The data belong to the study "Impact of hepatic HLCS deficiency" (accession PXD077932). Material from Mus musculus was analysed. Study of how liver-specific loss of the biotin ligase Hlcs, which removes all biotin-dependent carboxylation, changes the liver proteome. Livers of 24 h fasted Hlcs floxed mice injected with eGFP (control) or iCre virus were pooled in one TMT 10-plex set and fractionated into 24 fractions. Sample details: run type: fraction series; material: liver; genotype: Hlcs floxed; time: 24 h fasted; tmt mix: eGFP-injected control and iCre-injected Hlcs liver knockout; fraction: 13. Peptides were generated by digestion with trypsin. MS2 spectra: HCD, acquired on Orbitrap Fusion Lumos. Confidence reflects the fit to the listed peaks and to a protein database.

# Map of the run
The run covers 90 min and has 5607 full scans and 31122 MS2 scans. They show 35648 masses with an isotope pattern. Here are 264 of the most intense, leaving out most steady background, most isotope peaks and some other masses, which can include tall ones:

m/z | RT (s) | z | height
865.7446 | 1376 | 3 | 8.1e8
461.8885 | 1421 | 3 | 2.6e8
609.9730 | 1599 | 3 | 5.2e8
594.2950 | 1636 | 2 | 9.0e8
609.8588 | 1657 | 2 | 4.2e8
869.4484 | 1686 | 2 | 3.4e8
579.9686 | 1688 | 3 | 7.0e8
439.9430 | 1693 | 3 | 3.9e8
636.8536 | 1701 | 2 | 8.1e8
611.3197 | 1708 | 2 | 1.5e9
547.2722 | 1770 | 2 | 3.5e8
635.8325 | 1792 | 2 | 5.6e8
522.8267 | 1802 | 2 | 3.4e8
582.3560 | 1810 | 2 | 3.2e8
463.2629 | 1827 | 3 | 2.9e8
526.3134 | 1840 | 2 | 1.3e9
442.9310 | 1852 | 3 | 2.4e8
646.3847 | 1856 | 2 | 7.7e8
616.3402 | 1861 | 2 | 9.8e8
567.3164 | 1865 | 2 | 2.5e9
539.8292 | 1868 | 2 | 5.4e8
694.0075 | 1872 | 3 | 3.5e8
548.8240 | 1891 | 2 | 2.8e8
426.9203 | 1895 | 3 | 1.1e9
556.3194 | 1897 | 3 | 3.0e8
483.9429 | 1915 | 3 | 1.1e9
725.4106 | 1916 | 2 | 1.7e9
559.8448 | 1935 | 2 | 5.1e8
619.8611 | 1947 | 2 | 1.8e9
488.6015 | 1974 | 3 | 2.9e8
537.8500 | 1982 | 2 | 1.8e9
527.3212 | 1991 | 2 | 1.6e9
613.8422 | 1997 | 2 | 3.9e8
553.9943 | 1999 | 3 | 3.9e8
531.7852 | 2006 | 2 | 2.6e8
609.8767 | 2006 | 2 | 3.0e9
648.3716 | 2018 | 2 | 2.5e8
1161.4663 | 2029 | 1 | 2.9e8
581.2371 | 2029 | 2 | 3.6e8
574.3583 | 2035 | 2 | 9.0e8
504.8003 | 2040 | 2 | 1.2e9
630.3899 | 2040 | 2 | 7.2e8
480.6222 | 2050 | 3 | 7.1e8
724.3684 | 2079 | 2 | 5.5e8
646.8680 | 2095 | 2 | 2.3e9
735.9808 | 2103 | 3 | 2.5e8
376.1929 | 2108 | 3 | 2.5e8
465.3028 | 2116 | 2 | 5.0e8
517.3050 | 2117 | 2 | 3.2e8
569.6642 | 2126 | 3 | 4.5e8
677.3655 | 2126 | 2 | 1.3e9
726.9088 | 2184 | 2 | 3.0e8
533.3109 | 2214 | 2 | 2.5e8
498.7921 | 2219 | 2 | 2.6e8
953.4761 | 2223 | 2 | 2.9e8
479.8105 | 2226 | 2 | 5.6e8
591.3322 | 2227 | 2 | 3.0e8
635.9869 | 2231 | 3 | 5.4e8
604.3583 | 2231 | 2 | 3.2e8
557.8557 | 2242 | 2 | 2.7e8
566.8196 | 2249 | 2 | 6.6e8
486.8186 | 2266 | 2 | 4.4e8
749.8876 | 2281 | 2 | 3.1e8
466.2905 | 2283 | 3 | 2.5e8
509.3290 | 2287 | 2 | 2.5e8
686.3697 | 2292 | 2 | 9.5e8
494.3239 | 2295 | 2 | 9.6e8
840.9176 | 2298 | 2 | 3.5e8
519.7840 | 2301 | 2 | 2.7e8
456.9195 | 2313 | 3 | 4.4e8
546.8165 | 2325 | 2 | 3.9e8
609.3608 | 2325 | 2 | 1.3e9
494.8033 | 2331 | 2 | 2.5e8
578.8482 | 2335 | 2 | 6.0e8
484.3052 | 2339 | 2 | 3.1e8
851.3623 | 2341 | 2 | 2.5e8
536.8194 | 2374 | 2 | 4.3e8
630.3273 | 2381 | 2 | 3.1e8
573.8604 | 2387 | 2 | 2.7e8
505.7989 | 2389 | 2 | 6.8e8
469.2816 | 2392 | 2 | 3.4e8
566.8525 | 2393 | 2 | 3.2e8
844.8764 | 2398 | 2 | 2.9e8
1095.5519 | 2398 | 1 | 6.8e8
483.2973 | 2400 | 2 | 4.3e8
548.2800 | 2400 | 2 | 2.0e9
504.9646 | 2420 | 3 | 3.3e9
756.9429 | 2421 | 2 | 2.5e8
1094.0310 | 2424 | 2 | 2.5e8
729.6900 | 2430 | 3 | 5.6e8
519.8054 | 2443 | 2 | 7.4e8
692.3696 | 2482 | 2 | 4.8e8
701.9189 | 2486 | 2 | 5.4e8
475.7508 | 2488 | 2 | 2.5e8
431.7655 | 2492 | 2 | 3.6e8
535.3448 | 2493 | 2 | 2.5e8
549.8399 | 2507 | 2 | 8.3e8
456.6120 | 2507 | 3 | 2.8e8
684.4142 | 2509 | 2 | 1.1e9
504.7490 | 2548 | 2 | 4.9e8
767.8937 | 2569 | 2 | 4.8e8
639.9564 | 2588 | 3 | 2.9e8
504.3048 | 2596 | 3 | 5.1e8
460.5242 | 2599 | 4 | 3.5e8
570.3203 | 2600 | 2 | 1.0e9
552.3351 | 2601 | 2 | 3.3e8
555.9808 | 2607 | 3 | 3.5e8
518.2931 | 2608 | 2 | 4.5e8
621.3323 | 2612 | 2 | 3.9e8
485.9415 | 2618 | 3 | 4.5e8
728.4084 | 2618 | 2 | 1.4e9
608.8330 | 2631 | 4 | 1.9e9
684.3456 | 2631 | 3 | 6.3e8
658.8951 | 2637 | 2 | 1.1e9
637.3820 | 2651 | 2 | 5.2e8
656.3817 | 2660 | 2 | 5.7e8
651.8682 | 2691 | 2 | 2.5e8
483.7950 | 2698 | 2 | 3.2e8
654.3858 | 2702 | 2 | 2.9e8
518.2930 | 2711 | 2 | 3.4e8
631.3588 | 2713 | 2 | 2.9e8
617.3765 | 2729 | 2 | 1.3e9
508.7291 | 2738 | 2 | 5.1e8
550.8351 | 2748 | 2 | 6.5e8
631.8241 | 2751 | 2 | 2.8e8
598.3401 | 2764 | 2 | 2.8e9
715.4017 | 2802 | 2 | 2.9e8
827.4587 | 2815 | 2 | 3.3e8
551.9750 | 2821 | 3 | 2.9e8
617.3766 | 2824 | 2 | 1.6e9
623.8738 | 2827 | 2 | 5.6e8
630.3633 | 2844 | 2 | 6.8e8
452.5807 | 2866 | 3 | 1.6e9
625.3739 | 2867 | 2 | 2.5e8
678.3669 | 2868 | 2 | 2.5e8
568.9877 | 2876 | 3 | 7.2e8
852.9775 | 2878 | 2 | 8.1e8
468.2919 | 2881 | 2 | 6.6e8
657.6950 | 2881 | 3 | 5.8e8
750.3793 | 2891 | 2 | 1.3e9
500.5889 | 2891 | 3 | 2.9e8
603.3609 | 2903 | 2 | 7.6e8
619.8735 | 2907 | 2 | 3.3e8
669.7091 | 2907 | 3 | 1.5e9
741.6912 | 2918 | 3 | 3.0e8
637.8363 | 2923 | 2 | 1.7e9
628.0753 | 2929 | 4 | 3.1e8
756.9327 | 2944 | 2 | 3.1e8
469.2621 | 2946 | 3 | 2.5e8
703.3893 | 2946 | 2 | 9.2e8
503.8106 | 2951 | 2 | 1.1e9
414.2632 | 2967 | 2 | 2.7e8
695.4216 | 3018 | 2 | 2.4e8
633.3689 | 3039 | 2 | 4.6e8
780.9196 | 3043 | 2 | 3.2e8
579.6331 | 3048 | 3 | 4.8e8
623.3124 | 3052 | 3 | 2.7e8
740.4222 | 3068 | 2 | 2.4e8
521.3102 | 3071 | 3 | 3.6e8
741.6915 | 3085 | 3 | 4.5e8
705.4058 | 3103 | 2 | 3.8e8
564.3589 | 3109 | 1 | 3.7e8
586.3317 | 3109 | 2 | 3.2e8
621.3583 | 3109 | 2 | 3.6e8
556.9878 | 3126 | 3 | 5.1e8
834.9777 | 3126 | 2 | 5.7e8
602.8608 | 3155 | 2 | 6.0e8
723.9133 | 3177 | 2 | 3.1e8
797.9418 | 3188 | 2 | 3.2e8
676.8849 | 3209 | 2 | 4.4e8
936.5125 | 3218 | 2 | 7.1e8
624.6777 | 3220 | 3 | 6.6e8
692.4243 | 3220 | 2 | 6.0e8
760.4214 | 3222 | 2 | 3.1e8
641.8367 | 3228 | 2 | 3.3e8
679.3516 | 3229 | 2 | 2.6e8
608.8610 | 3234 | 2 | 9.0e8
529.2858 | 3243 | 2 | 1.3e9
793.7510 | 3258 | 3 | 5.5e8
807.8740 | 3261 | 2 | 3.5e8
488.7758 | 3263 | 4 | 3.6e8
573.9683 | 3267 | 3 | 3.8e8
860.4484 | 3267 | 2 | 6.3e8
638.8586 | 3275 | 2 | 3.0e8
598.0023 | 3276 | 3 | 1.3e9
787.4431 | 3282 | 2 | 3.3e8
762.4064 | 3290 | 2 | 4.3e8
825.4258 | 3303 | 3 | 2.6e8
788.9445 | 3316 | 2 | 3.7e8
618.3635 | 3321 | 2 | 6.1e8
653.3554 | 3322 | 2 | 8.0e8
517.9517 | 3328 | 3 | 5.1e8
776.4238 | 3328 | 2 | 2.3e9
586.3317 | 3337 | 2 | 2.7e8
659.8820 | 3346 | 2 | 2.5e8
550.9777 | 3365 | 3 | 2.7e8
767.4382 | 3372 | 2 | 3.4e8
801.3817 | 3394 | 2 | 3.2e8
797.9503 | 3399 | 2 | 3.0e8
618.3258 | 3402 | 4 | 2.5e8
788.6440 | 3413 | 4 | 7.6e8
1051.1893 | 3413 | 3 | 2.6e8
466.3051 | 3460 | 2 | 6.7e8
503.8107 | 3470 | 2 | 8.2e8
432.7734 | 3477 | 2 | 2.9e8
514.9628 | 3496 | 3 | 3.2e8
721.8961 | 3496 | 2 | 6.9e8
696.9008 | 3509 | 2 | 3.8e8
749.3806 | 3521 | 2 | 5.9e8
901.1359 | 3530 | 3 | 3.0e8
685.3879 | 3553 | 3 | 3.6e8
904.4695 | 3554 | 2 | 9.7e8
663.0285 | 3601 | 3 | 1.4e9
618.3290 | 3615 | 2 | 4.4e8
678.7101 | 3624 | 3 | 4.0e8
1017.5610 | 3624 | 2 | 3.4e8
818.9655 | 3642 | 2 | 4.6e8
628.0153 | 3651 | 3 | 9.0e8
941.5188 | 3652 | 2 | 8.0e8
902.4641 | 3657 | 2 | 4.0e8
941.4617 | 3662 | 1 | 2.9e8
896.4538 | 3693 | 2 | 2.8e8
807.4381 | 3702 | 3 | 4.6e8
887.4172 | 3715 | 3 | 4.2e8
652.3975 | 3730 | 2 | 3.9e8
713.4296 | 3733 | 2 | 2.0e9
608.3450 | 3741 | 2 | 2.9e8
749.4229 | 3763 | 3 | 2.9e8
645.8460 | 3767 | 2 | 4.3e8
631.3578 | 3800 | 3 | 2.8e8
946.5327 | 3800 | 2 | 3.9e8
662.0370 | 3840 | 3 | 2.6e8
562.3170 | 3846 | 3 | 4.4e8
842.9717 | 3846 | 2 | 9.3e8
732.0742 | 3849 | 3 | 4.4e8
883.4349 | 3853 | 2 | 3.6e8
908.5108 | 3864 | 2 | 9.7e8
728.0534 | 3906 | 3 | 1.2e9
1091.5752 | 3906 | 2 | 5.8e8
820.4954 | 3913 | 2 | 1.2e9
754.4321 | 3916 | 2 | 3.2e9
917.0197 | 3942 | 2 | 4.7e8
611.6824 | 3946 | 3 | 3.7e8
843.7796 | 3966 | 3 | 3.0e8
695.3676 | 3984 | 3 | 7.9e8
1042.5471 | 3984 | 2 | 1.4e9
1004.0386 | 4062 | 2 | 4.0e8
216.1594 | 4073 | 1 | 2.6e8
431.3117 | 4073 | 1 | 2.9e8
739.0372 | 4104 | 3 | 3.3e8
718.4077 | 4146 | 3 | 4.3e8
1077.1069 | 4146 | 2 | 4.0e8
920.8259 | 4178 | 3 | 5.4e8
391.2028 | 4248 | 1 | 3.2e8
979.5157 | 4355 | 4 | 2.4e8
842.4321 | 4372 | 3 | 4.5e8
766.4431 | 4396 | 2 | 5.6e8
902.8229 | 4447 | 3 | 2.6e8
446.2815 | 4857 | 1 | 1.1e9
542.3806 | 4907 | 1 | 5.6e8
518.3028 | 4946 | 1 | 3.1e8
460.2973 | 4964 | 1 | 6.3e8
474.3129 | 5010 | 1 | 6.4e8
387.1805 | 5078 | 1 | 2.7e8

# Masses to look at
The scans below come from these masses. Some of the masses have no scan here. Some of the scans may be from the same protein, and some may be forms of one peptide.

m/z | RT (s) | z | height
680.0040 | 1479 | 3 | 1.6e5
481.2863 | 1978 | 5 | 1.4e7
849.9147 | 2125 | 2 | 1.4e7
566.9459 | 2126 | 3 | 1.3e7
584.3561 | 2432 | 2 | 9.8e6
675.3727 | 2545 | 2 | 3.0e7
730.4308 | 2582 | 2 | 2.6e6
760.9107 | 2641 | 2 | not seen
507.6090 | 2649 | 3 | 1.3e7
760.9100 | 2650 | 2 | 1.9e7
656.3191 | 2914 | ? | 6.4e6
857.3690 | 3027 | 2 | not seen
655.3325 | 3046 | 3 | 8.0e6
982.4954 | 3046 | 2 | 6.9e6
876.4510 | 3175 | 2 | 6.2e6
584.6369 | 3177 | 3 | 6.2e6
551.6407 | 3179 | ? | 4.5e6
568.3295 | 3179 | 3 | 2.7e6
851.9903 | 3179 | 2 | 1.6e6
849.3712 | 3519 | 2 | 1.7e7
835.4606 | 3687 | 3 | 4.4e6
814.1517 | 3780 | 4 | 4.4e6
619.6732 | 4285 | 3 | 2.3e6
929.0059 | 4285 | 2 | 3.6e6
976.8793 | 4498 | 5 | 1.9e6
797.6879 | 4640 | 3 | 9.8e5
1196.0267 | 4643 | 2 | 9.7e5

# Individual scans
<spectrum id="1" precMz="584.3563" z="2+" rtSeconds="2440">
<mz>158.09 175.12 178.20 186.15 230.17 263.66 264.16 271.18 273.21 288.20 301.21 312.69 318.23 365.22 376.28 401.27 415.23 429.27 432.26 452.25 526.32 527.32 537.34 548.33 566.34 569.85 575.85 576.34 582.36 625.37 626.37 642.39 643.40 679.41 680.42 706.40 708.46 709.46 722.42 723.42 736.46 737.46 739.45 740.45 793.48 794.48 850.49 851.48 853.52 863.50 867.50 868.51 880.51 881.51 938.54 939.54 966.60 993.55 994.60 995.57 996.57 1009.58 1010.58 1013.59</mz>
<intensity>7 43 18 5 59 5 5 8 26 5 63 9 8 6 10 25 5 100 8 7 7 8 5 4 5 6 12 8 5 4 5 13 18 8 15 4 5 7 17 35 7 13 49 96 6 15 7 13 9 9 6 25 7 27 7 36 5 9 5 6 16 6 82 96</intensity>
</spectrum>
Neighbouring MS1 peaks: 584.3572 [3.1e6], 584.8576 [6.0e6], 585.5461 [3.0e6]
Peptide: (tmt)-AQPPLGSLR [99%]
Fragment annotation:
mz,ion
158.09,y_1-NH3
175.12,y_1
230.17,tag ion
271.18,y_2-NH3
273.21,a_1
288.20,y_2
301.21,b_1
312.69,y_6-H2O++
365.22,internal PPLG
401.27,a_2
415.23,y_4-NH3
429.27,b_2
432.26,y_4
452.25,internal PPLGS
526.32,b_3
625.37,y_6-NH3
642.39,y_6
708.46,a_5
722.42,y_7-NH3
736.46,b_5
739.45,y_7
793.48,b_6
867.50,y_8
880.51,b_7

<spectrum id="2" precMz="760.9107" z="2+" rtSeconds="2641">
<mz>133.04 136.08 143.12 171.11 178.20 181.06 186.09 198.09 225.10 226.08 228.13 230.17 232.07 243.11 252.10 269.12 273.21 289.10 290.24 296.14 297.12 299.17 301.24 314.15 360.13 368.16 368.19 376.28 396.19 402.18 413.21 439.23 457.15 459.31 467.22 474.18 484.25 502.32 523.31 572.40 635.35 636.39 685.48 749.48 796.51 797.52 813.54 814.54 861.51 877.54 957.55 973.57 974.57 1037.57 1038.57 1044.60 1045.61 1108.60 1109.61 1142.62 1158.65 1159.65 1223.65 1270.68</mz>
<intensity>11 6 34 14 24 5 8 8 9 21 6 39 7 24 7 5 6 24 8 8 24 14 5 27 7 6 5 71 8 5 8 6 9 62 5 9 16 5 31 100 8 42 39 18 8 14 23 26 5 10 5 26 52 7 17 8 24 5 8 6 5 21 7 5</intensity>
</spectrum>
Peptide: AVQNAC(cam)QILM(ox)K(tmt) [99%]
Fragment annotation:
mz,ion
133.04,immonium C(cam)
143.12,a_2
171.11,b_2
230.17,tag ion
299.17,b_3
314.15,internal QNA
360.13,internal AC(cam)Q
376.28,y_1
396.19,b_4-NH3
402.18,internal C(cam)QI
413.21,b_4
459.31,y_2-CH4SO
467.22,b_5-NH3
474.18,internal QNAC(cam)
484.25,b_5
523.31,y_2
572.40,y_3-CH4SO
636.39,y_3
685.48,y_4-CH4SO
749.48,y_4
813.54,y_5-CH4SO
877.54,y_5
973.57,y_6-CH4SO
1037.57,y_6
1044.60,y_7-CH4SO
1108.60,y_7
1158.65,y_8-CH4SO

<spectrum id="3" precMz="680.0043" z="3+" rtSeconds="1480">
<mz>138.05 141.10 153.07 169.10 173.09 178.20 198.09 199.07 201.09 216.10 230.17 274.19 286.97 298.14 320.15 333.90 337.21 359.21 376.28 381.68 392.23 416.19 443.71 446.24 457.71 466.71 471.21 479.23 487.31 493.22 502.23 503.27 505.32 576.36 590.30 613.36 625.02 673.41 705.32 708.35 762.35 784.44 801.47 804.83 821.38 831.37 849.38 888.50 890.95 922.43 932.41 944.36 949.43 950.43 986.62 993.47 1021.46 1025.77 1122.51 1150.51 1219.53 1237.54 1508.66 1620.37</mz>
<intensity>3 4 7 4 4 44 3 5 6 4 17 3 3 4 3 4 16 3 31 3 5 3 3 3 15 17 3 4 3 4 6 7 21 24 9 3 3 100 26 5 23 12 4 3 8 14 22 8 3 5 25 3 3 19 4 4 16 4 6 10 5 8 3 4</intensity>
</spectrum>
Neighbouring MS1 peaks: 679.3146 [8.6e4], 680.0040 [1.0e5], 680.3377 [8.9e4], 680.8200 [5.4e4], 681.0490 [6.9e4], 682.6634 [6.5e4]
Peptide: (tmt)-ESGSDGSTAESQPAEK(tmt) [99%]
Fragment annotation:
mz,ion
141.10,internal PA-CO
169.10,internal PA
173.09,internal TA
198.09,internal SQ-H2O
201.09,internal AE
216.10,internal SQ
230.17,tag ion
298.14,internal PAE
337.21,y_4++
359.21,b_1
376.28,y_1
392.23,y_5-H2O++
446.24,b_2
487.31,y_2-H2O
503.27,b_3
505.32,y_2
576.36,y_3
590.30,b_4
673.41,y_4
705.32,b_5
762.35,b_6
784.44,y_5-NH3
801.47,y_5
821.38,a_7
831.37,b_7-H2O
849.38,b_7
888.50,y_6
922.43,a_8
932.41,b_8-H2O
950.43,b_8
993.47,a_9
1021.46,b_9
1122.51,a_10
1150.51,b_10
1219.53,b_11-H2O
1237.54,b_11

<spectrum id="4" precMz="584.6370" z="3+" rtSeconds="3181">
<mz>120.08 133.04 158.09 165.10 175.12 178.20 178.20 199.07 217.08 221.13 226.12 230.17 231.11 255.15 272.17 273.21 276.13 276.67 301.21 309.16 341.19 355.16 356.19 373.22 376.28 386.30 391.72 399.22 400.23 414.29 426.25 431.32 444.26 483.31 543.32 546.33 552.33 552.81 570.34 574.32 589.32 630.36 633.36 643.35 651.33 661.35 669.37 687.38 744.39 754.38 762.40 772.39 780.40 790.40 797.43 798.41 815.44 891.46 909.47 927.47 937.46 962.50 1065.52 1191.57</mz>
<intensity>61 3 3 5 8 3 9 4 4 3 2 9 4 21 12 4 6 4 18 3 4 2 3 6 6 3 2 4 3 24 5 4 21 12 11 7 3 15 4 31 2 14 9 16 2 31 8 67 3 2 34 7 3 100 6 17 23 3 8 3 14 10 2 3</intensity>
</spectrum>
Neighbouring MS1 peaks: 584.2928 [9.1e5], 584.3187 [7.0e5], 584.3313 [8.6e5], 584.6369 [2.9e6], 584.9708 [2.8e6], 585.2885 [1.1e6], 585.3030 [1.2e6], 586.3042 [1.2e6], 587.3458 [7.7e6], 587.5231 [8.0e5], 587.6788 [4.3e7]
Peptide: (tmt)-ALC(cam)SEFQGSVATPR [99%]
Fragment annotation:
mz,ion
120.08,immonium F
133.04,immonium C(cam)
158.09,y_1-NH3
175.12,y_1
199.07,internal SE-H2O
217.08,internal SE
230.17,tag ion
255.15,y_2-NH3
272.17,y_2
273.21,a_1
276.13,internal FQ
301.21,b_1
356.19,y_3-NH3
373.22,y_3
386.30,a_2
399.22,y_8-H2O++
414.29,b_2
426.25,y_4-H2O
444.26,y_4
543.32,y_5
546.33,a_3
574.32,b_3
630.36,y_6
633.36,a_4
643.35,b_4-H2O
661.35,b_4
669.37,y_7-H2O
687.38,y_7
762.40,a_5
772.39,b_5-H2O
790.40,b_5
797.43,y_8-H2O
798.41,y_8-NH3
815.44,y_8
909.47,a_6
937.46,b_6
962.50,y_9
1065.52,b_7
1191.57,b_9-H2O

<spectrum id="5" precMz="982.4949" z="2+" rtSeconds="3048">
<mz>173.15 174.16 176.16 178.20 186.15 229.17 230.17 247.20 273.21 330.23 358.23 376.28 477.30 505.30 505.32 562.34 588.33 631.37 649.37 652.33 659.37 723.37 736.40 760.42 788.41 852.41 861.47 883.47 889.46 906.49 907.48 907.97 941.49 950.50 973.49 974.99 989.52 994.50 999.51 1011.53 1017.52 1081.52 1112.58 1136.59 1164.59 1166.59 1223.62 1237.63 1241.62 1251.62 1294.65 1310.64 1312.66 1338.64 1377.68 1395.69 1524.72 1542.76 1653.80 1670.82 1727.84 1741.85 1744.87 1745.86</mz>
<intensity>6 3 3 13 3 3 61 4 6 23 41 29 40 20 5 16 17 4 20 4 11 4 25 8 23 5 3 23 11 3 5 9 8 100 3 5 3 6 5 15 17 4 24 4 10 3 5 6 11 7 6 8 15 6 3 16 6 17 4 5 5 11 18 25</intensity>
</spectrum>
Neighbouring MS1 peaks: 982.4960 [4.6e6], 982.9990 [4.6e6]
Peptide: (tmt)-QFM(ox)AETQFSSGEK(tmt) [99%]
Fragment annotation:
mz,ion
230.17,tag ion
330.23,a_1
358.23,b_1
376.28,y_1
477.30,a_2
505.30,b_2
505.32,y_2
562.34,y_3
588.33,b_3-CH4SO
649.37,y_4
652.33,b_3
659.37,b_4-CH4SO
723.37,b_4
736.40,y_5
788.41,b_5-CH4SO
852.41,b_5
883.47,y_6
889.46,b_6-CH4SO
950.50,p-CH4SO++
973.49,p-H2O++
994.50,y_7-NH3
1011.53,y_7
1017.52,b_7-CH4SO
1081.52,b_7
1112.58,y_8
1164.59,b_8-CH4SO
1223.62,y_9-H2O
1241.62,y_9
1251.62,b_9-CH4SO
1294.65,y_10-H2O
1312.66,y_10
1395.69,y_11-CH4SO
1524.72,b_12-CH4SO
1542.76,y_12-CH4SO

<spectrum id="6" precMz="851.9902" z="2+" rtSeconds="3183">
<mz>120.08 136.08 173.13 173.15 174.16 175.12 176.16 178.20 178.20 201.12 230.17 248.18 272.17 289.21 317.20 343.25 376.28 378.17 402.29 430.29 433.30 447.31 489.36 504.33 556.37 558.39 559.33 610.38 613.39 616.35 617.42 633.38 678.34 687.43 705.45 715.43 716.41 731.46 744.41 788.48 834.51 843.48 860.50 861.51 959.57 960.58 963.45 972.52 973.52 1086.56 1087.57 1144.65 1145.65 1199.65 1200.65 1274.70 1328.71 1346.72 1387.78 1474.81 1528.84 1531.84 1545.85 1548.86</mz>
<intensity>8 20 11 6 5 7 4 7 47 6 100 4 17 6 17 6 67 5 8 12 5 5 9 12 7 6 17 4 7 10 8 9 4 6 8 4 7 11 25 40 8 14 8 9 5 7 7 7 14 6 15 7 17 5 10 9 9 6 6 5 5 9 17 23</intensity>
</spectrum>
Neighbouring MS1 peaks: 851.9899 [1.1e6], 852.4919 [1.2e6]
Peptide: (tmt)-SLEGQVENLQK(tmt) [99%]
Fragment annotation:
mz,ion
230.17,tag ion
289.21,a_1
317.20,b_1
376.28,y_1
402.29,a_2
430.29,b_2
504.33,y_2
559.33,b_3
616.35,b_4
617.42,y_3
716.41,a_5
731.46,y_4
744.41,b_5
843.48,b_6
860.50,y_5
861.51,y_5 M+1
959.57,y_6
972.52,b_7
1086.56,b_8
1144.65,y_8
1199.65,b_9

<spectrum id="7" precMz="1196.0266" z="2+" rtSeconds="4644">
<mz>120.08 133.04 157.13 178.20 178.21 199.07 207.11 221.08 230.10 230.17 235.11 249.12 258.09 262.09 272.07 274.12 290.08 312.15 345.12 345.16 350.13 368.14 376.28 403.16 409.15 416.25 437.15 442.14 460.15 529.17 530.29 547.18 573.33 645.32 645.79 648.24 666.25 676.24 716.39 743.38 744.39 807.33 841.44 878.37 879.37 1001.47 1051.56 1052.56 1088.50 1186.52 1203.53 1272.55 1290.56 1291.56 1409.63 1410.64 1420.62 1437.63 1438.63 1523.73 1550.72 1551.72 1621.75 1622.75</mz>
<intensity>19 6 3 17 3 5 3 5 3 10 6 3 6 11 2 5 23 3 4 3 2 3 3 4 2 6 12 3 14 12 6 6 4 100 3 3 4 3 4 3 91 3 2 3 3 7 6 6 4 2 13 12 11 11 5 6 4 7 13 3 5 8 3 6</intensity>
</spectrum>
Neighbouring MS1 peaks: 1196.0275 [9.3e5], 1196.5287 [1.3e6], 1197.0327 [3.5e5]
Peptide: (tmt)-WNDVPC(cam)SDSFLAIC(cam)EFSD [99%]
Fragment annotation:
mz,ion
120.08,immonium F
133.04,immonium C(cam)
207.11,internal SF-CO
221.08,y_2
230.10,internal PC(cam)-CO
230.17,tag ion
235.11,internal SF
258.09,internal PC(cam)
262.09,internal C(cam)E-CO
272.07,internal C(cam)E-H2O
274.12,internal IC(cam)
290.08,internal C(cam)E
312.15,internal DVP
345.12,internal PC(cam)S
345.16,internal AIC(cam)
350.13,y_3-H2O
368.14,y_3
403.16,internal IC(cam)E
416.25,b_1
437.15,internal C(cam)EF
460.15,internal PC(cam)SD
530.29,b_2
547.18,internal PC(cam)SDS
645.32,b_3
716.39,a_4
744.39,b_4
841.44,b_5
1001.47,b_6
1088.50,b_7
1203.53,b_8
1272.55,b_9-H2O
1290.56,b_9
1291.56,b_9 M+1
1409.63,a_10
1410.64,a_10 M+1
1437.63,b_10
1550.72,b_11
1551.72,b_11 M+1
1621.75,b_12

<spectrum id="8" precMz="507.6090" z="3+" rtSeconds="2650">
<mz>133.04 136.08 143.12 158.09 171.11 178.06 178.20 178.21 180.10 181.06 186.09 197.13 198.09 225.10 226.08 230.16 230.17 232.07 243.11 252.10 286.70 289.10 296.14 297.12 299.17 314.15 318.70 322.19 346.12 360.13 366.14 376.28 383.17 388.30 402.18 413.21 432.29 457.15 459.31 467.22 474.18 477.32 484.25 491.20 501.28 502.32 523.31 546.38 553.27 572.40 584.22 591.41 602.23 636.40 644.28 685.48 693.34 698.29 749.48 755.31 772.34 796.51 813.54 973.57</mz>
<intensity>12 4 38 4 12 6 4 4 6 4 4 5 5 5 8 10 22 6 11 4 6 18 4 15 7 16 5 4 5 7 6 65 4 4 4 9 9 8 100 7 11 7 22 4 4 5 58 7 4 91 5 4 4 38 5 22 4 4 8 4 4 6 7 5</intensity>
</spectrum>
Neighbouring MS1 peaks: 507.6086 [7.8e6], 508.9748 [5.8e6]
Same neutral mass as scan 2, at another charge and at about the same time. The peaks in common include that scan's b_2, b_3, b_4, b_5, y_1, y_2, y_3 and y_4.
Peptide: AVQNAC(cam)QILM(ox)K(tmt) [99%]
Fragment annotation:
mz,ion
133.04,immonium C(cam)
143.12,a_2
171.11,b_2
230.17,tag ion
286.70,y_3-CH4SO++
299.17,b_3
314.15,internal QNA
318.70,y_3++
346.12,internal NAC(cam)
360.13,internal AC(cam)Q
376.28,y_1
402.18,internal C(cam)QI
413.21,b_4
459.31,y_2-CH4SO
467.22,b_5-NH3
474.18,internal QNAC(cam)
484.25,b_5
523.31,y_2
572.40,y_3-CH4SO
636.40,y_3
644.28,b_6
685.48,y_4-CH4SO
749.48,y_4
755.31,b_7-NH3
772.34,b_7
813.54,y_5-CH4SO
973.57,y_6-CH4SO

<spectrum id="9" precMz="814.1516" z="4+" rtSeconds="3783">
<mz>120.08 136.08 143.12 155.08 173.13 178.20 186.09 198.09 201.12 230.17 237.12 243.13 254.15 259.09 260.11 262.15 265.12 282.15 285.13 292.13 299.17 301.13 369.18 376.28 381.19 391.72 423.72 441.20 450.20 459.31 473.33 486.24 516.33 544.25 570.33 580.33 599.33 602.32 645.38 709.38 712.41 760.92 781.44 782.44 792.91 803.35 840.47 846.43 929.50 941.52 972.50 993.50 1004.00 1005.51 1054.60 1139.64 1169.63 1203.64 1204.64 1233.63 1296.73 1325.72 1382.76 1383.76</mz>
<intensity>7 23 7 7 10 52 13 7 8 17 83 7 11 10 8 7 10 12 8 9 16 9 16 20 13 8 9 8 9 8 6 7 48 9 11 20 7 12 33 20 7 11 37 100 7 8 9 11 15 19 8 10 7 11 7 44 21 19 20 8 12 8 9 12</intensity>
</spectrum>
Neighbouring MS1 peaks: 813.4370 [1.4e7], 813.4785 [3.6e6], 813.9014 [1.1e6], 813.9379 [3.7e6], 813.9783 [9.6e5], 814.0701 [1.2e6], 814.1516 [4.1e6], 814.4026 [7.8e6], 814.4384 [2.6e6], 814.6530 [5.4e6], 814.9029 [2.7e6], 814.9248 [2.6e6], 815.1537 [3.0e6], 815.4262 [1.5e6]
Peptide: TYQGLQSLEEVC(cam)VYHSGVPIFHEGM(ox)K(tmt) [90%]
Fragment annotation:
mz,ion
120.08,immonium F
136.08,immonium Y
230.17,tag ion
237.12,a_2
254.15,internal GVP
265.12,b_2
299.17,internal QGL
376.28,y_1
381.19,internal HSGV
391.72,y_5-CH4SO++
423.72,y_5++
450.20,b_4
459.31,y_2-CH4SO
516.33,y_3-CH4SO
570.33,y_8-CH4SO++
580.33,y_3
602.32,y_8++
645.38,y_4-CH4SO
709.38,y_4
782.44,y_5-CH4SO
846.43,y_5
929.50,y_6-CH4SO
993.50,y_6
1139.64,y_8-CH4SO
1203.64,y_8
1204.64,y_8 M+1
1382.76,y_11-CH4SO
1383.76,y_11-CH4SO M+1

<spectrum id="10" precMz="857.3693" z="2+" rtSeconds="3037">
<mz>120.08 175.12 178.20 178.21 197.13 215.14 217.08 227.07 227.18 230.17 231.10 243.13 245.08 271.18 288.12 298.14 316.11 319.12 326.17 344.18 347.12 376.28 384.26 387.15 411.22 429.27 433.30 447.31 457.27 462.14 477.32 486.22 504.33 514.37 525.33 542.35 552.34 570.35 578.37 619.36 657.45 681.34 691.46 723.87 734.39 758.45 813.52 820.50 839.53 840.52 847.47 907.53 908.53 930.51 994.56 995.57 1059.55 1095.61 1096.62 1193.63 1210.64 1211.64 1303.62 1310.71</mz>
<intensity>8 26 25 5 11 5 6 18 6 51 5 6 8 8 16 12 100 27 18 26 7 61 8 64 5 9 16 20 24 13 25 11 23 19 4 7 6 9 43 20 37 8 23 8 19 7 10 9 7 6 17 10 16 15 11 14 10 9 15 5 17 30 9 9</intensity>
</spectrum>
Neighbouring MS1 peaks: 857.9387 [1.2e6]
Peptide: C(cam)WDEEM(ox)LDDAGK(tmt) [99%]
Fragment annotation:
mz,ion
230.17,tag ion
319.12,a_2
347.12,b_2
376.28,y_1
433.30,y_2
462.14,b_3
504.33,y_3
619.36,y_4
734.39,y_5
847.47,y_6
930.51,y_7-CH4SO
1059.55,y_8-CH4SO
1303.62,y_10-CH4SO

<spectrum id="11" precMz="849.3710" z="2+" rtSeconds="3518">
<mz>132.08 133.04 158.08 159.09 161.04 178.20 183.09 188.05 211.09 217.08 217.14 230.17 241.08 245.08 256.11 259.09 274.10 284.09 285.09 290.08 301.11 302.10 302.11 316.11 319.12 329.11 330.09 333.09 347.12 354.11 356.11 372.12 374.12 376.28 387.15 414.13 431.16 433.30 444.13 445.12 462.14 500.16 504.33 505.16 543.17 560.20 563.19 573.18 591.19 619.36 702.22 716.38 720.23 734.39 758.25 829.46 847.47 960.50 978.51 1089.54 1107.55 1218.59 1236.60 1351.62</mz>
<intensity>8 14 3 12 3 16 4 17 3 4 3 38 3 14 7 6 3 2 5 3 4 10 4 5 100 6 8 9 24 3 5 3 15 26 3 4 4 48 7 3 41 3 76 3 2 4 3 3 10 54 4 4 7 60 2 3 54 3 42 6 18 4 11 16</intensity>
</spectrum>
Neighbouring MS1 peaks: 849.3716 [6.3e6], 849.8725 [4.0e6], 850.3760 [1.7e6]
Compared with scan 10, this peptide measures about 16.00 Da lighter. Recurring here: scan 10's b_2, b_3, y_1, y_2, y_3, y_4, y_5 and y_6.
Peptide: C(cam)WDEEMLDDAGK(tmt) [99%]
Fragment annotation:
mz,ion
133.04,a_1
159.09,immonium W
217.08,internal DE-CO
230.17,tag ion
241.08,internal EE-H2O
245.08,internal DE
259.09,internal EE
302.10,internal DDA
302.11,internal WD
319.12,a_2
329.11,b_2-H2O
347.12,b_2
356.11,internal DEE-H2O
374.12,internal DEE
376.28,y_1
431.16,internal WDE
433.30,y_2
444.13,b_3-H2O
462.14,b_3
504.33,y_3
505.16,internal DEEM
560.20,internal WDEE
563.19,a_4
573.18,b_4-H2O
591.19,b_4
619.36,y_4
702.22,b_5-H2O
716.38,y_5-H2O
720.23,b_5
734.39,y_5
829.46,y_6-H2O
847.47,y_6
960.50,y_7-H2O
978.51,y_7
1089.54,y_8-H2O
1107.55,y_8
1218.59,y_9-H2O
1236.60,y_9
1351.62,y_10

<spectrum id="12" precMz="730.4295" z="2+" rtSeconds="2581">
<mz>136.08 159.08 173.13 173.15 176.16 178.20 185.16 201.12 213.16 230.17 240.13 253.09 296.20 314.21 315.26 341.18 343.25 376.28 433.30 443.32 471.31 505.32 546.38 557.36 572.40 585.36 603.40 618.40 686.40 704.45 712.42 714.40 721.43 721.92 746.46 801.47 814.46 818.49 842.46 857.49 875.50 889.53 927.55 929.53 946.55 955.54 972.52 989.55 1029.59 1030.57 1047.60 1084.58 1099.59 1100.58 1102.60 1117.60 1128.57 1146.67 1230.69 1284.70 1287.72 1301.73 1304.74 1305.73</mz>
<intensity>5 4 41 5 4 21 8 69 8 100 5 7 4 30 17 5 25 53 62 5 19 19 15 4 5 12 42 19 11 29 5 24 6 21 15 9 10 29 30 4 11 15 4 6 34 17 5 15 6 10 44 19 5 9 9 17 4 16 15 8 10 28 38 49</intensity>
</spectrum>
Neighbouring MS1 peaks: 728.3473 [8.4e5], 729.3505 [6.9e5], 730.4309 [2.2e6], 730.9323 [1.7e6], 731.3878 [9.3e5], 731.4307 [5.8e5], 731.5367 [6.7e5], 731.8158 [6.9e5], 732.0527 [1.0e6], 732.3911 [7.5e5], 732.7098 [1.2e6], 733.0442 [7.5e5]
Peptide: (tmt)-LQNEQLEK(tmt) [99%]
Fragment annotation:
mz,ion
230.17,tag ion
315.26,a_1
343.25,b_1
376.28,y_1
443.32,a_2
471.31,b_2
505.32,y_2
557.36,a_3
585.36,b_3
618.40,y_3
686.40,a_4
714.40,b_4
721.43,p-H2O++
721.92,p-NH3++
746.46,y_4
814.46,a_5
842.46,b_5
857.49,y_5-H2O
875.50,y_5
927.55,a_6
955.54,b_6
972.52,y_6-NH3
989.55,y_6
1084.58,b_7
1099.59,y_7-H2O
1100.58,y_7-NH3
1117.60,y_7

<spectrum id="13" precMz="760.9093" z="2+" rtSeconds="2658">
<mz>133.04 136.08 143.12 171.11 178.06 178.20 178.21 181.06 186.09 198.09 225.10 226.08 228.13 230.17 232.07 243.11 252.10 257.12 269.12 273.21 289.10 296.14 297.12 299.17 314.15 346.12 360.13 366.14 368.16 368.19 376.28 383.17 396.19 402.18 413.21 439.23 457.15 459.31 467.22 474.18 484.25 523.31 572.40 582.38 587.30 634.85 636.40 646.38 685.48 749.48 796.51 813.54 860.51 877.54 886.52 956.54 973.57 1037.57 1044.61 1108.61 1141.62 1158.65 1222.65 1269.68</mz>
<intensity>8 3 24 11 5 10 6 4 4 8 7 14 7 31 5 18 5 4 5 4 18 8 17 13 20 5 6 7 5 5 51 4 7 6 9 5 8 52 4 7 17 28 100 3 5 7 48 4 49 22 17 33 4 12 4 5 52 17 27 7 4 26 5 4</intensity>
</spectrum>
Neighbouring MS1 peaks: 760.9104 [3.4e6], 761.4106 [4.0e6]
Same neutral mass as scan 8, in a different charge state and at about the same time. The peaks in common include scan 8's b_2, b_3, b_4, b_5, y_1, y_2, y_3 and y_4.
Peptide: AVQNAC(cam)QILM(ox)K(tmt) [99%]
Fragment annotation:
mz,ion
133.04,immonium C(cam)
143.12,a_2
171.11,b_2
230.17,tag ion
299.17,b_3
314.15,internal QNA
346.12,internal NAC(cam)
360.13,internal AC(cam)Q
376.28,y_1
396.19,b_4-NH3
402.18,internal C(cam)QI
413.21,b_4
459.31,y_2-CH4SO
467.22,b_5-NH3
474.18,internal QNAC(cam)
484.25,b_5
523.31,y_2
572.40,y_3-CH4SO
636.40,y_3
685.48,y_4-CH4SO
749.48,y_4
813.54,y_5-CH4SO
860.51,y_5-NH3
877.54,y_5
973.57,y_6-CH4SO
1037.57,y_6
1044.61,y_7-CH4SO
1108.61,y_7
1158.65,y_8-CH4SO
1222.65,y_8

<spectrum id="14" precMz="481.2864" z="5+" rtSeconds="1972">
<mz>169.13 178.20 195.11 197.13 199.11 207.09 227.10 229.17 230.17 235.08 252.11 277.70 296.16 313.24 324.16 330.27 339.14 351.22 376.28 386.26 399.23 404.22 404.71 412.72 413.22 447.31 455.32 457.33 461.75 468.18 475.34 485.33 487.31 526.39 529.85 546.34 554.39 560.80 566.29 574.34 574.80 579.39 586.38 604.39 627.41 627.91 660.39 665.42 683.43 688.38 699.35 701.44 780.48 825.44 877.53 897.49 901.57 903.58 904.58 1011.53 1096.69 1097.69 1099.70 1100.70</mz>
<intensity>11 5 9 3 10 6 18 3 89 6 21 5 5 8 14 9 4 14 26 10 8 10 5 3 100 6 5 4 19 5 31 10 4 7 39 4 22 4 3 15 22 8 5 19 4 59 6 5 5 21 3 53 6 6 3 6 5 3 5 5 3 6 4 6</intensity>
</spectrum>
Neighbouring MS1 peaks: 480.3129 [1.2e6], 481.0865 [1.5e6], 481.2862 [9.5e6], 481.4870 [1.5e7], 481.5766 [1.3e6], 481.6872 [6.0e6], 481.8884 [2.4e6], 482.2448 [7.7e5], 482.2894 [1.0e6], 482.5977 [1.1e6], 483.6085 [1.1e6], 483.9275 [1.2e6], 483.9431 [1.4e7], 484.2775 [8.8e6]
Peptide: HNSEK(tmt)PPEPVK(tmt)PEVK(tmt) [99%]
Fragment annotation:
mz,ion
169.13,internal PV-CO
195.11,internal PP
197.13,internal PV
199.11,internal PE-CO
227.10,internal PE
230.17,tag ion
235.08,b_2-NH3
252.11,b_2
324.16,internal PPE
339.14,b_3
351.22,y_4++
376.28,y_1
404.22,b_5-H2O++
404.71,b_5-NH3++
413.22,b_5++
455.32,internal K(tmt)P
457.33,y_2-H2O
461.75,b_6++
468.18,b_4
475.34,y_2
487.31,internal EK(tmt)
529.85,y_5++
554.39,internal PVK(tmt)
566.29,b_8-NH3++
574.34,internal SEK(tmt)
574.80,b_8++
579.39,y_6++
586.38,y_3-H2O
604.39,y_3
627.91,y_7++
683.43,y_4-H2O
688.38,internal NSEK(tmt)
701.44,y_4
780.48,y_10-H2O++
825.44,b_5
877.53,internal PPEPVK(tmt)

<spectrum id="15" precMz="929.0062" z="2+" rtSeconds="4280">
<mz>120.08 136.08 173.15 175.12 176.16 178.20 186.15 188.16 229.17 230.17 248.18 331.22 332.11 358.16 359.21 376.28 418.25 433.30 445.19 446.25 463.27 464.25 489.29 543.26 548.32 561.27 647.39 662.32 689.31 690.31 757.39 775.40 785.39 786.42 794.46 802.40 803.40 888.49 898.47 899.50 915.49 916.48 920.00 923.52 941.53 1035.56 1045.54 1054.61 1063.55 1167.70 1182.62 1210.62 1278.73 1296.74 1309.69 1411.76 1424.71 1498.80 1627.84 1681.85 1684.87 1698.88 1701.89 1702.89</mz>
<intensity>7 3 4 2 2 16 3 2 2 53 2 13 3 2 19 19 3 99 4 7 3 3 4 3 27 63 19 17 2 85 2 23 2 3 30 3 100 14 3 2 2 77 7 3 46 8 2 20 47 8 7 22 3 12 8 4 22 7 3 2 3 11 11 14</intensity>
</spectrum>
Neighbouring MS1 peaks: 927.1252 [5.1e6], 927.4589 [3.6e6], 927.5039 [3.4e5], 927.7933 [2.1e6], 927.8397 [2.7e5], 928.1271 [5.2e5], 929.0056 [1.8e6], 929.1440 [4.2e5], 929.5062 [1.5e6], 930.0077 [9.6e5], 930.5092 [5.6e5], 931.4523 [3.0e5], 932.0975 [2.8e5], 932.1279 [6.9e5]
Peptide: (tmt)-ESDELIFFVN(deam)GK(tmt) [99%]
Fragment annotation:
mz,ion
120.08,immonium F
230.17,tag ion
331.22,a_1
332.11,internal SDE
358.16,internal DEL
359.21,b_1
376.28,y_1
418.25,a_2
433.30,y_2
445.19,internal SDEL
446.25,b_2
543.26,b_3-H2O
548.32,y_3
561.27,b_3
647.39,y_4
662.32,a_4
690.31,b_4
775.40,a_5
785.39,b_5-H2O
794.46,y_5
803.40,b_5
888.49,a_6
898.47,b_6-H2O
916.48,b_6
920.00,p-H2O++
941.53,y_6
1035.56,a_7
1045.54,b_7-H2O
1054.61,y_7
1063.55,b_7
1167.70,y_8
1182.62,a_8
1210.62,b_8
1278.73,y_9-H2O
1296.74,y_9
1309.69,b_9
1411.76,y_10
1424.71,b_10
1498.80,y_11

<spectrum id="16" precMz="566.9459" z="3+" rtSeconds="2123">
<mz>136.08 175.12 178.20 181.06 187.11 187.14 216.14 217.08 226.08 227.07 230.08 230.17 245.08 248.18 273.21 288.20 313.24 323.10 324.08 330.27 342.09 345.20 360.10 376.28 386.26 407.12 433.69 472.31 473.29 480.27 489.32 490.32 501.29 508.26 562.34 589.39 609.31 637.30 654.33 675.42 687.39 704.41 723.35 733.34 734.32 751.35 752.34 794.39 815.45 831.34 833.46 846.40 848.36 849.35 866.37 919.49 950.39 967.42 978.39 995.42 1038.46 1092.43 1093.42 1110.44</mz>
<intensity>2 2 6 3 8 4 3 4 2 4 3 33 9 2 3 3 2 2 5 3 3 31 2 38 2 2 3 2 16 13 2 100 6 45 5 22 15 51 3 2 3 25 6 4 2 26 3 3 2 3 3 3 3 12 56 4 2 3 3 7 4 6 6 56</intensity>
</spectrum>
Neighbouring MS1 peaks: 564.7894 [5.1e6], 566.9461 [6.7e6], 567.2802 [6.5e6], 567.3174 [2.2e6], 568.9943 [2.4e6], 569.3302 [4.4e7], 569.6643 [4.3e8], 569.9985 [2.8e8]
Peptide: (tmt)-DYENDEDVNK(tmt) [99%]
Fragment annotation:
mz,ion
136.08,immonium Y
217.08,internal DE-CO
227.07,internal DE-H2O
230.08,internal ND
230.17,tag ion
245.08,internal DE
342.09,internal DED-H2O
345.20,b_1
360.10,internal DED
376.28,y_1
472.31,y_2-H2O
473.29,y_2-NH3
480.27,a_2
490.32,y_2
508.26,b_2
589.39,y_3
609.31,a_3
637.30,b_3
687.39,y_4-NH3
704.41,y_4
723.35,a_4
733.34,b_4-H2O
734.32,b_4-NH3
751.35,b_4
815.45,y_5-H2O
833.46,y_5
848.36,b_5-H2O
849.35,b_5-NH3
866.37,b_5
967.42,a_6
978.39,b_6-NH3
995.42,b_6
1092.43,b_7-H2O
1093.42,b_7-NH3
1110.44,b_7

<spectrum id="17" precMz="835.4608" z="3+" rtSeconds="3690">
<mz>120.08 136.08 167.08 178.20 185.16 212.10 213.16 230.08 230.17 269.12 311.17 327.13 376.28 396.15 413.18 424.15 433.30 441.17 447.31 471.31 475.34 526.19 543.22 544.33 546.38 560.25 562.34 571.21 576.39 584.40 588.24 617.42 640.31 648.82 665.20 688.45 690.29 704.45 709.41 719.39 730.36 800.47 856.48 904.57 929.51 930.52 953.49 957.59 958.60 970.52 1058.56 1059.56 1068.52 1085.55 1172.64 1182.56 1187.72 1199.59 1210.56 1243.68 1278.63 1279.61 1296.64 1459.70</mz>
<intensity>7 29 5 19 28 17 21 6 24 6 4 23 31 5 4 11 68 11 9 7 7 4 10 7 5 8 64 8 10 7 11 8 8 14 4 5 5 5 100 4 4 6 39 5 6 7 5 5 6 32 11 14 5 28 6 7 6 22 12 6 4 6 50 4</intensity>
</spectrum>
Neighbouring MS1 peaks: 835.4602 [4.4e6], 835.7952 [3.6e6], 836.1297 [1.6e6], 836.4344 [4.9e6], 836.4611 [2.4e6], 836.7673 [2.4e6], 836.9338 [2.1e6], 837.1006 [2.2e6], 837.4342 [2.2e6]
Peptide: (tmt)-GAILSEEELAAM(ox)SPTAAAVAK(tmt) [90%]
Fragment annotation:
mz,ion
230.17,tag ion
376.28,y_1
447.31,y_2
471.31,b_3
546.38,y_3
584.40,b_4
617.42,y_4
688.45,y_5
800.47,b_6
929.51,b_7
957.59,y_8
958.60,y_8 M+1
1058.56,b_8
1059.56,b_8 M+1

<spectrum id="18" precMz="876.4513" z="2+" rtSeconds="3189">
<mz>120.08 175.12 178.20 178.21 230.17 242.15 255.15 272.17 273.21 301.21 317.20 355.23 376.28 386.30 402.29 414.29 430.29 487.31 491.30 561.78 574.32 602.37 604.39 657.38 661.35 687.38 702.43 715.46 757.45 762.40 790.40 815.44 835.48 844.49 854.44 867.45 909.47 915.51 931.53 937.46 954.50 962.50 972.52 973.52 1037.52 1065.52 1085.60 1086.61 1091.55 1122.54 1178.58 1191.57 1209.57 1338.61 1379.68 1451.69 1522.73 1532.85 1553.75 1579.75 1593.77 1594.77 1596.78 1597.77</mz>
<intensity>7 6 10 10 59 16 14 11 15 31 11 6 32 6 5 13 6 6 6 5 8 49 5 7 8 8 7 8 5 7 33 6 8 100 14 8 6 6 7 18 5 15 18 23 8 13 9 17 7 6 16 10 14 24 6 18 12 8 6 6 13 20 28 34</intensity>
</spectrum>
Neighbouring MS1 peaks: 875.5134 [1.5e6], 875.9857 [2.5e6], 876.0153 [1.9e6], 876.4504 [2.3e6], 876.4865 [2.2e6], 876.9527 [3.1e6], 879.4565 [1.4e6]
The same neutral mass as scan 4, at another charge and at about the same time. Shared peaks include that scan's b_5, b_6, b_7, y_1, y_2, y_7, y_8 and y_9.
Peptide: (tmt)-ALC(cam)SEFQGSVATPR [99%]
Fragment annotation:
mz,ion
120.08,immonium F
175.12,y_1
230.17,tag ion
255.15,y_2-NH3
272.17,y_2
273.21,a_1
301.21,b_1
386.30,a_2
414.29,b_2
574.32,b_3
661.35,b_4
687.38,y_7
762.40,a_5
790.40,b_5
815.44,y_8
867.45,p-H2O++
909.47,a_6
937.46,b_6
962.50,y_9
1037.52,a_7
1065.52,b_7
1091.55,y_10
1122.54,b_8
1178.58,y_11
1191.57,b_9-H2O
1209.57,b_9
1338.61,y_12
1379.68,b_11
1451.69,y_13

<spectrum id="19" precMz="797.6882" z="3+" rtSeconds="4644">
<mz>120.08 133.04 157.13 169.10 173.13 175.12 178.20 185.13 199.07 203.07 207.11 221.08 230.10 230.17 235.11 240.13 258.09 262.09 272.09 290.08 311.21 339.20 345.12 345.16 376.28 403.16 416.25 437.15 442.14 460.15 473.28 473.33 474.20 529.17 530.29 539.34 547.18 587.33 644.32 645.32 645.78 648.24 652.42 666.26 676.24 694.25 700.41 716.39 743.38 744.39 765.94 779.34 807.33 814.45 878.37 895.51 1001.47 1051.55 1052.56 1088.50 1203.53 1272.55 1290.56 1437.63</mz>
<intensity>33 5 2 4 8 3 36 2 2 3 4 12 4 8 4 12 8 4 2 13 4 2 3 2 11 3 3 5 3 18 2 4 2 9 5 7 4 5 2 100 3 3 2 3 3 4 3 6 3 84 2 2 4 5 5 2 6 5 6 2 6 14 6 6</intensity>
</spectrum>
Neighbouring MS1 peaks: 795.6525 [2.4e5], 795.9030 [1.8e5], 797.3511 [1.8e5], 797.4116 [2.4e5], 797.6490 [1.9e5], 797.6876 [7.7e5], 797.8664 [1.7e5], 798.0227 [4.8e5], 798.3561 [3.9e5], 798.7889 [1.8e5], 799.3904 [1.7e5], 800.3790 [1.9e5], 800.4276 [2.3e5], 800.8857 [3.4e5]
The same neutral mass as scan 7, in a different charge state and at about the same time. Shared peaks include that scan's b_3, b_4, b_6, b_7, b_8, b_9, b_10 and y_2.
Peptide: (tmt)-WNDVPC(cam)SDSFLAIC(cam)EFSD [99%]
Fragment annotation:
mz,ion
120.08,immonium F
133.04,immonium C(cam)
157.13,internal LA-CO
185.13,internal LA
203.07,y_2-H2O
207.11,internal SF-CO
221.08,y_2
230.10,internal PC(cam)-CO
230.17,tag ion
235.11,internal SF
258.09,internal PC(cam)
262.09,internal C(cam)E-CO
290.08,internal C(cam)E
345.12,internal PC(cam)S
345.16,internal AIC(cam)
403.16,internal IC(cam)E
416.25,b_1
437.15,internal C(cam)EF
460.15,internal PC(cam)SD
474.20,internal AIC(cam)E
530.29,b_2
547.18,internal PC(cam)SDS
645.32,b_3
694.25,internal PC(cam)SDSF
716.39,a_4
744.39,b_4
1001.47,b_6
1088.50,b_7
1203.53,b_8
1272.55,b_9-H2O
1290.56,b_9
1437.63,b_10

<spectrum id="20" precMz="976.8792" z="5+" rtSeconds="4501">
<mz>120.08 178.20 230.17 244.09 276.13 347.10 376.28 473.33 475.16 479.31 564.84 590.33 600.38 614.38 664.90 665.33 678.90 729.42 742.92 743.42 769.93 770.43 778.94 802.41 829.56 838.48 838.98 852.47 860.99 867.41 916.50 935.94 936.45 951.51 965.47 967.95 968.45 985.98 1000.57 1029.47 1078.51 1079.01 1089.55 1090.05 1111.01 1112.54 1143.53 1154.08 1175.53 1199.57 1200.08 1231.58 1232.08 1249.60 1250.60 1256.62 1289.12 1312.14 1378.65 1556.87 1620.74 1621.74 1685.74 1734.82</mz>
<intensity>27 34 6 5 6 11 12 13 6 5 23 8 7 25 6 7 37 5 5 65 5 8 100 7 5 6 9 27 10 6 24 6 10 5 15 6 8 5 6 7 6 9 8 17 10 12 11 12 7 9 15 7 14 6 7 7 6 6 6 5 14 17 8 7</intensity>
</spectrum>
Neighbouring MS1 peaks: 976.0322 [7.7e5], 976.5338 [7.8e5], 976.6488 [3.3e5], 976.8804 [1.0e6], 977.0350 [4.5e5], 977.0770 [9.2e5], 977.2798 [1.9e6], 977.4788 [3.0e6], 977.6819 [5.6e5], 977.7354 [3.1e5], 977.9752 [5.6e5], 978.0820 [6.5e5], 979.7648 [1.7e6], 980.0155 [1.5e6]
Peptide: (tmt)-K(tmt)LEQGNVEEAFQC(cam)ADQILEGEVHLGGQEHFYM(ox)ETQSVR [90%]
Fragment annotation:
mz,ion
120.08,immonium F
230.17,tag ion
244.09,internal DQ
276.13,internal FQ
347.10,internal C(cam)AD
475.16,internal QC(cam)AD
479.31,b_4++
564.84,b_6++
590.33,y_5
614.38,b_7++
678.90,b_8++
743.42,b_9++
769.93,b_10-H2O++
770.43,b_10-NH3++
778.94,b_10++
802.41,y_7-CH4SO
829.56,b_3
852.47,b_11++
916.50,b_12++
935.94,y_16-CH4SO++
936.45,y_16-CH4SO++ M+1
965.47,y_8-CH4SO
967.95,y_16++
968.45,y_16++ M+1
1029.47,y_8
1089.55,b_15++
1090.05,b_15++ M+1
1112.54,y_9-CH4SO
1175.53,y_30+++
1199.57,y_21-CH4SO++
1200.08,y_21-CH4SO++ M+1
1231.58,y_21++
1232.08,y_21++ M+1
1249.60,y_10-CH4SO
1250.60,y_10-CH4SO M+1
1556.87,b_10
1620.74,y_14-CH4SO
1621.74,y_14-CH4SO M+1

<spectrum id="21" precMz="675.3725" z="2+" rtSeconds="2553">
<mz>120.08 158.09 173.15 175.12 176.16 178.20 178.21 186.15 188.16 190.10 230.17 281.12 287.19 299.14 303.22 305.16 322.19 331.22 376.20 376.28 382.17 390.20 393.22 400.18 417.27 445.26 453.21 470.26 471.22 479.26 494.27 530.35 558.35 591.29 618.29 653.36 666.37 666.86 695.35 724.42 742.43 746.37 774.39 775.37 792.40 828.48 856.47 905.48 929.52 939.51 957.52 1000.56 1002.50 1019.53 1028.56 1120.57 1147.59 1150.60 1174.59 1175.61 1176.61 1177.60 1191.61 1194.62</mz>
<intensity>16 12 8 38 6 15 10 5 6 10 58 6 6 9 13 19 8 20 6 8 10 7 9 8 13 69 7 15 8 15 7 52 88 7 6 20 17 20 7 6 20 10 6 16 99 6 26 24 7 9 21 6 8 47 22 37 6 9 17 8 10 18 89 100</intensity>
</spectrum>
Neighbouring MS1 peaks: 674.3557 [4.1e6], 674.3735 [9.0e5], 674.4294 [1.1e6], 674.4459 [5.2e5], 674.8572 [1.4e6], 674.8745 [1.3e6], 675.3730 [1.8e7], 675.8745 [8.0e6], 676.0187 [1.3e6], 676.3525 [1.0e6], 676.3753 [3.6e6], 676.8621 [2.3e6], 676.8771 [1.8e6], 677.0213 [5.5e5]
Peptide: (tmt)-TNLPSNTAFR [99%]
Fragment annotation:
mz,ion
120.08,immonium F
158.09,y_1-NH3
175.12,y_1
230.17,tag ion
281.12,internal PSN-H2O
299.14,internal PSN
303.22,a_1
305.16,y_2-NH3
322.19,y_2
331.22,b_1
376.20,y_3-NH3
393.22,y_3
400.18,internal PSNT
417.27,a_2
445.26,b_2
471.22,internal PSNTA
494.27,y_4
530.35,a_3
558.35,b_3
591.29,y_5-NH3
618.29,internal PSNTAF
666.37,p-H2O++
666.86,p-NH3++
695.35,y_6
724.42,b_5-H2O
742.43,b_5
774.39,y_7-H2O
775.37,y_7-NH3
792.40,y_7
828.48,a_6
856.47,b_6
905.48,y_8
929.52,a_7
939.51,b_7-H2O
957.52,b_7
1000.56,a_8
1002.50,y_9-NH3
1019.53,y_9
1028.56,b_8

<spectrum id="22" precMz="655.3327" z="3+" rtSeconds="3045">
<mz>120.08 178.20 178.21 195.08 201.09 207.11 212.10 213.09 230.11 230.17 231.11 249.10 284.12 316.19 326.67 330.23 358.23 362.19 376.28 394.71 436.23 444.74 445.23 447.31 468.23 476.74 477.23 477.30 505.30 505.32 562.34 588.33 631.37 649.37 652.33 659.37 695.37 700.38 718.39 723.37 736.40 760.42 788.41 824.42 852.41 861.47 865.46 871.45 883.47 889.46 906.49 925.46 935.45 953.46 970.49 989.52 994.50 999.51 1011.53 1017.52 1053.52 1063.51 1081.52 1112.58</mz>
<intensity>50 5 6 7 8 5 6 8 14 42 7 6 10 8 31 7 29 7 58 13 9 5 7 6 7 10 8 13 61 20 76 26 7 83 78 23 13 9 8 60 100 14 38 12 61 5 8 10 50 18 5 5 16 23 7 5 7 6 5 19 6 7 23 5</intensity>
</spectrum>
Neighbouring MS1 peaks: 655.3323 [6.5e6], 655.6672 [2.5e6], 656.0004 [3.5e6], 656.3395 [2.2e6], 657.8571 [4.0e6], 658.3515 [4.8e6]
Same neutral mass as scan 5, at another charge and at about the same time. The peaks in common include that scan's y_1, y_2, y_3, y_4, y_5, y_6, y_7 and y_8.
Peptide: (tmt)-QFM(ox)AETQFSSGEK(tmt) [99%]
Fragment annotation:
mz,ion
120.08,immonium F
201.09,internal AE
212.10,internal TQ-H2O
230.11,internal TQ
230.17,tag ion
330.23,a_1
358.23,b_1
376.28,y_1
477.30,a_2
505.30,b_2
505.32,y_2
562.34,y_3
588.33,b_3-CH4SO
631.37,y_4-H2O
649.37,y_4
652.33,b_3
659.37,b_4-CH4SO
695.37,a_4
718.39,y_5-H2O
723.37,b_4
736.40,y_5
788.41,b_5-CH4SO
824.42,a_5
852.41,b_5
865.46,y_6-H2O
883.47,y_6
889.46,b_6-CH4SO
925.46,a_6
935.45,b_6-H2O
953.46,b_6
994.50,y_7-NH3
1011.53,y_7
1017.52,b_7-CH4SO
1053.52,a_7
1063.51,b_7-H2O
1081.52,b_7
1112.58,y_8

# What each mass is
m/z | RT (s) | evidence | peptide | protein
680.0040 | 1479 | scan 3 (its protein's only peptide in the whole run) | (tmt)-ESGSDGSTAESQPAEK(tmt) | Dnttip2 (rests on one peptide)
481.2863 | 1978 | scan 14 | HNSEK(tmt)PPEPVK(tmt)PEVK(tmt) | Chordc1
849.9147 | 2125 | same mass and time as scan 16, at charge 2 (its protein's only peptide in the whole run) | (tmt)-DYENDEDVNK(tmt) | Trappc3 (rests on one peptide)
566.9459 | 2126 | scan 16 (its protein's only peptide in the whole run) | (tmt)-DYENDEDVNK(tmt) | Trappc3 (rests on one peptide)
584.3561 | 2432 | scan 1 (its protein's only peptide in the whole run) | (tmt)-AQPPLGSLR | Bche (rests on one peptide)
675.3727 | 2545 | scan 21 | (tmt)-TNLPSNTAFR | Aox3 (or a close relative)
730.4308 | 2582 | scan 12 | (tmt)-LQNEQLEK(tmt) | Tpr
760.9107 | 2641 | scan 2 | AVQNAC(cam)QILM(ox)K(tmt) | Aox3
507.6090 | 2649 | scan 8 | AVQNAC(cam)QILM(ox)K(tmt) | Aox3
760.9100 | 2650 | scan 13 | AVQNAC(cam)QILM(ox)K(tmt) | Aox3
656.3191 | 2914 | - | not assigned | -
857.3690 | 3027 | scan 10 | C(cam)WDEEM(ox)LDDAGK(tmt) | Aox3
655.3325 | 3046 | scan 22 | (tmt)-QFM(ox)AETQFSSGEK(tmt) | Caprin1
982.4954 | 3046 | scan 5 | (tmt)-QFM(ox)AETQFSSGEK(tmt) | Caprin1
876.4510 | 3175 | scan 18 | (tmt)-ALC(cam)SEFQGSVATPR | Mbl2
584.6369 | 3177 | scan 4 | (tmt)-ALC(cam)SEFQGSVATPR | Mbl2
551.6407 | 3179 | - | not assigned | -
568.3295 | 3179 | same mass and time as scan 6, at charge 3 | (tmt)-SLEGQVENLQK(tmt) | Tpr
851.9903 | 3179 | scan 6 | (tmt)-SLEGQVENLQK(tmt) | Tpr
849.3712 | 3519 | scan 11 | C(cam)WDEEMLDDAGK(tmt) | Aox3
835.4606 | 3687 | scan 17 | (tmt)-GAILSEEELAAM(ox)SPTAAAVAK(tmt) | Tpr
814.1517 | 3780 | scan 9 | TYQGLQSLEEVC(cam)VYHSGVPIFHEGM(ox)K(tmt) | Chordc1
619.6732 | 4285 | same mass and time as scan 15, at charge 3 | (tmt)-ESDELIFFVN(deam)GK(tmt) | Aox3 (or a close relative)
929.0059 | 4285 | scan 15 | (tmt)-ESDELIFFVN(deam)GK(tmt) | Aox3 (or a close relative)
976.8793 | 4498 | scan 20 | (tmt)-K(tmt)LEQGNVEEAFQC(cam)ADQILEGEVHLGGQEHFYM(ox)ETQSVR | Aox3
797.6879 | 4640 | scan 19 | (tmt)-WNDVPC(cam)SDSFLAIC(cam)EFSD | Mbl2
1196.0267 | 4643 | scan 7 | (tmt)-WNDVPC(cam)SDSFLAIC(cam)EFSD | Mbl2

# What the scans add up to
- Scans 2, 8, 10, 11, 13, 15, 20 and 21: 5 peptides of Aldehyde oxidase 3 (Aox3, G3X982). These scans cover residues 6-17, 484-495, 718-755, 908-917 and 1094-1104 of its 1335 residues. 2 of the peptides could also come from a close relative.
- Scans 4, 7, 18 and 19: 2 peptides of Mannose-binding protein C (Mbl2, P41317). These scans cover residues 149-162 and 227-244 of its 244 residues.
- Scans 6, 12 and 17: 3 peptides of Nucleoprotein TPR (Tpr, F6ZDS4). These scans cover residues 441-461, 766-773 and 1566-1576 of its 2431 residues.
- Scans 9 and 14: 2 peptides of Cysteine and histidine-rich domain-containing protein 1 (Chordc1, Q9D1P4). These scans cover residues 64-78 and 165-190 of its 331 residues.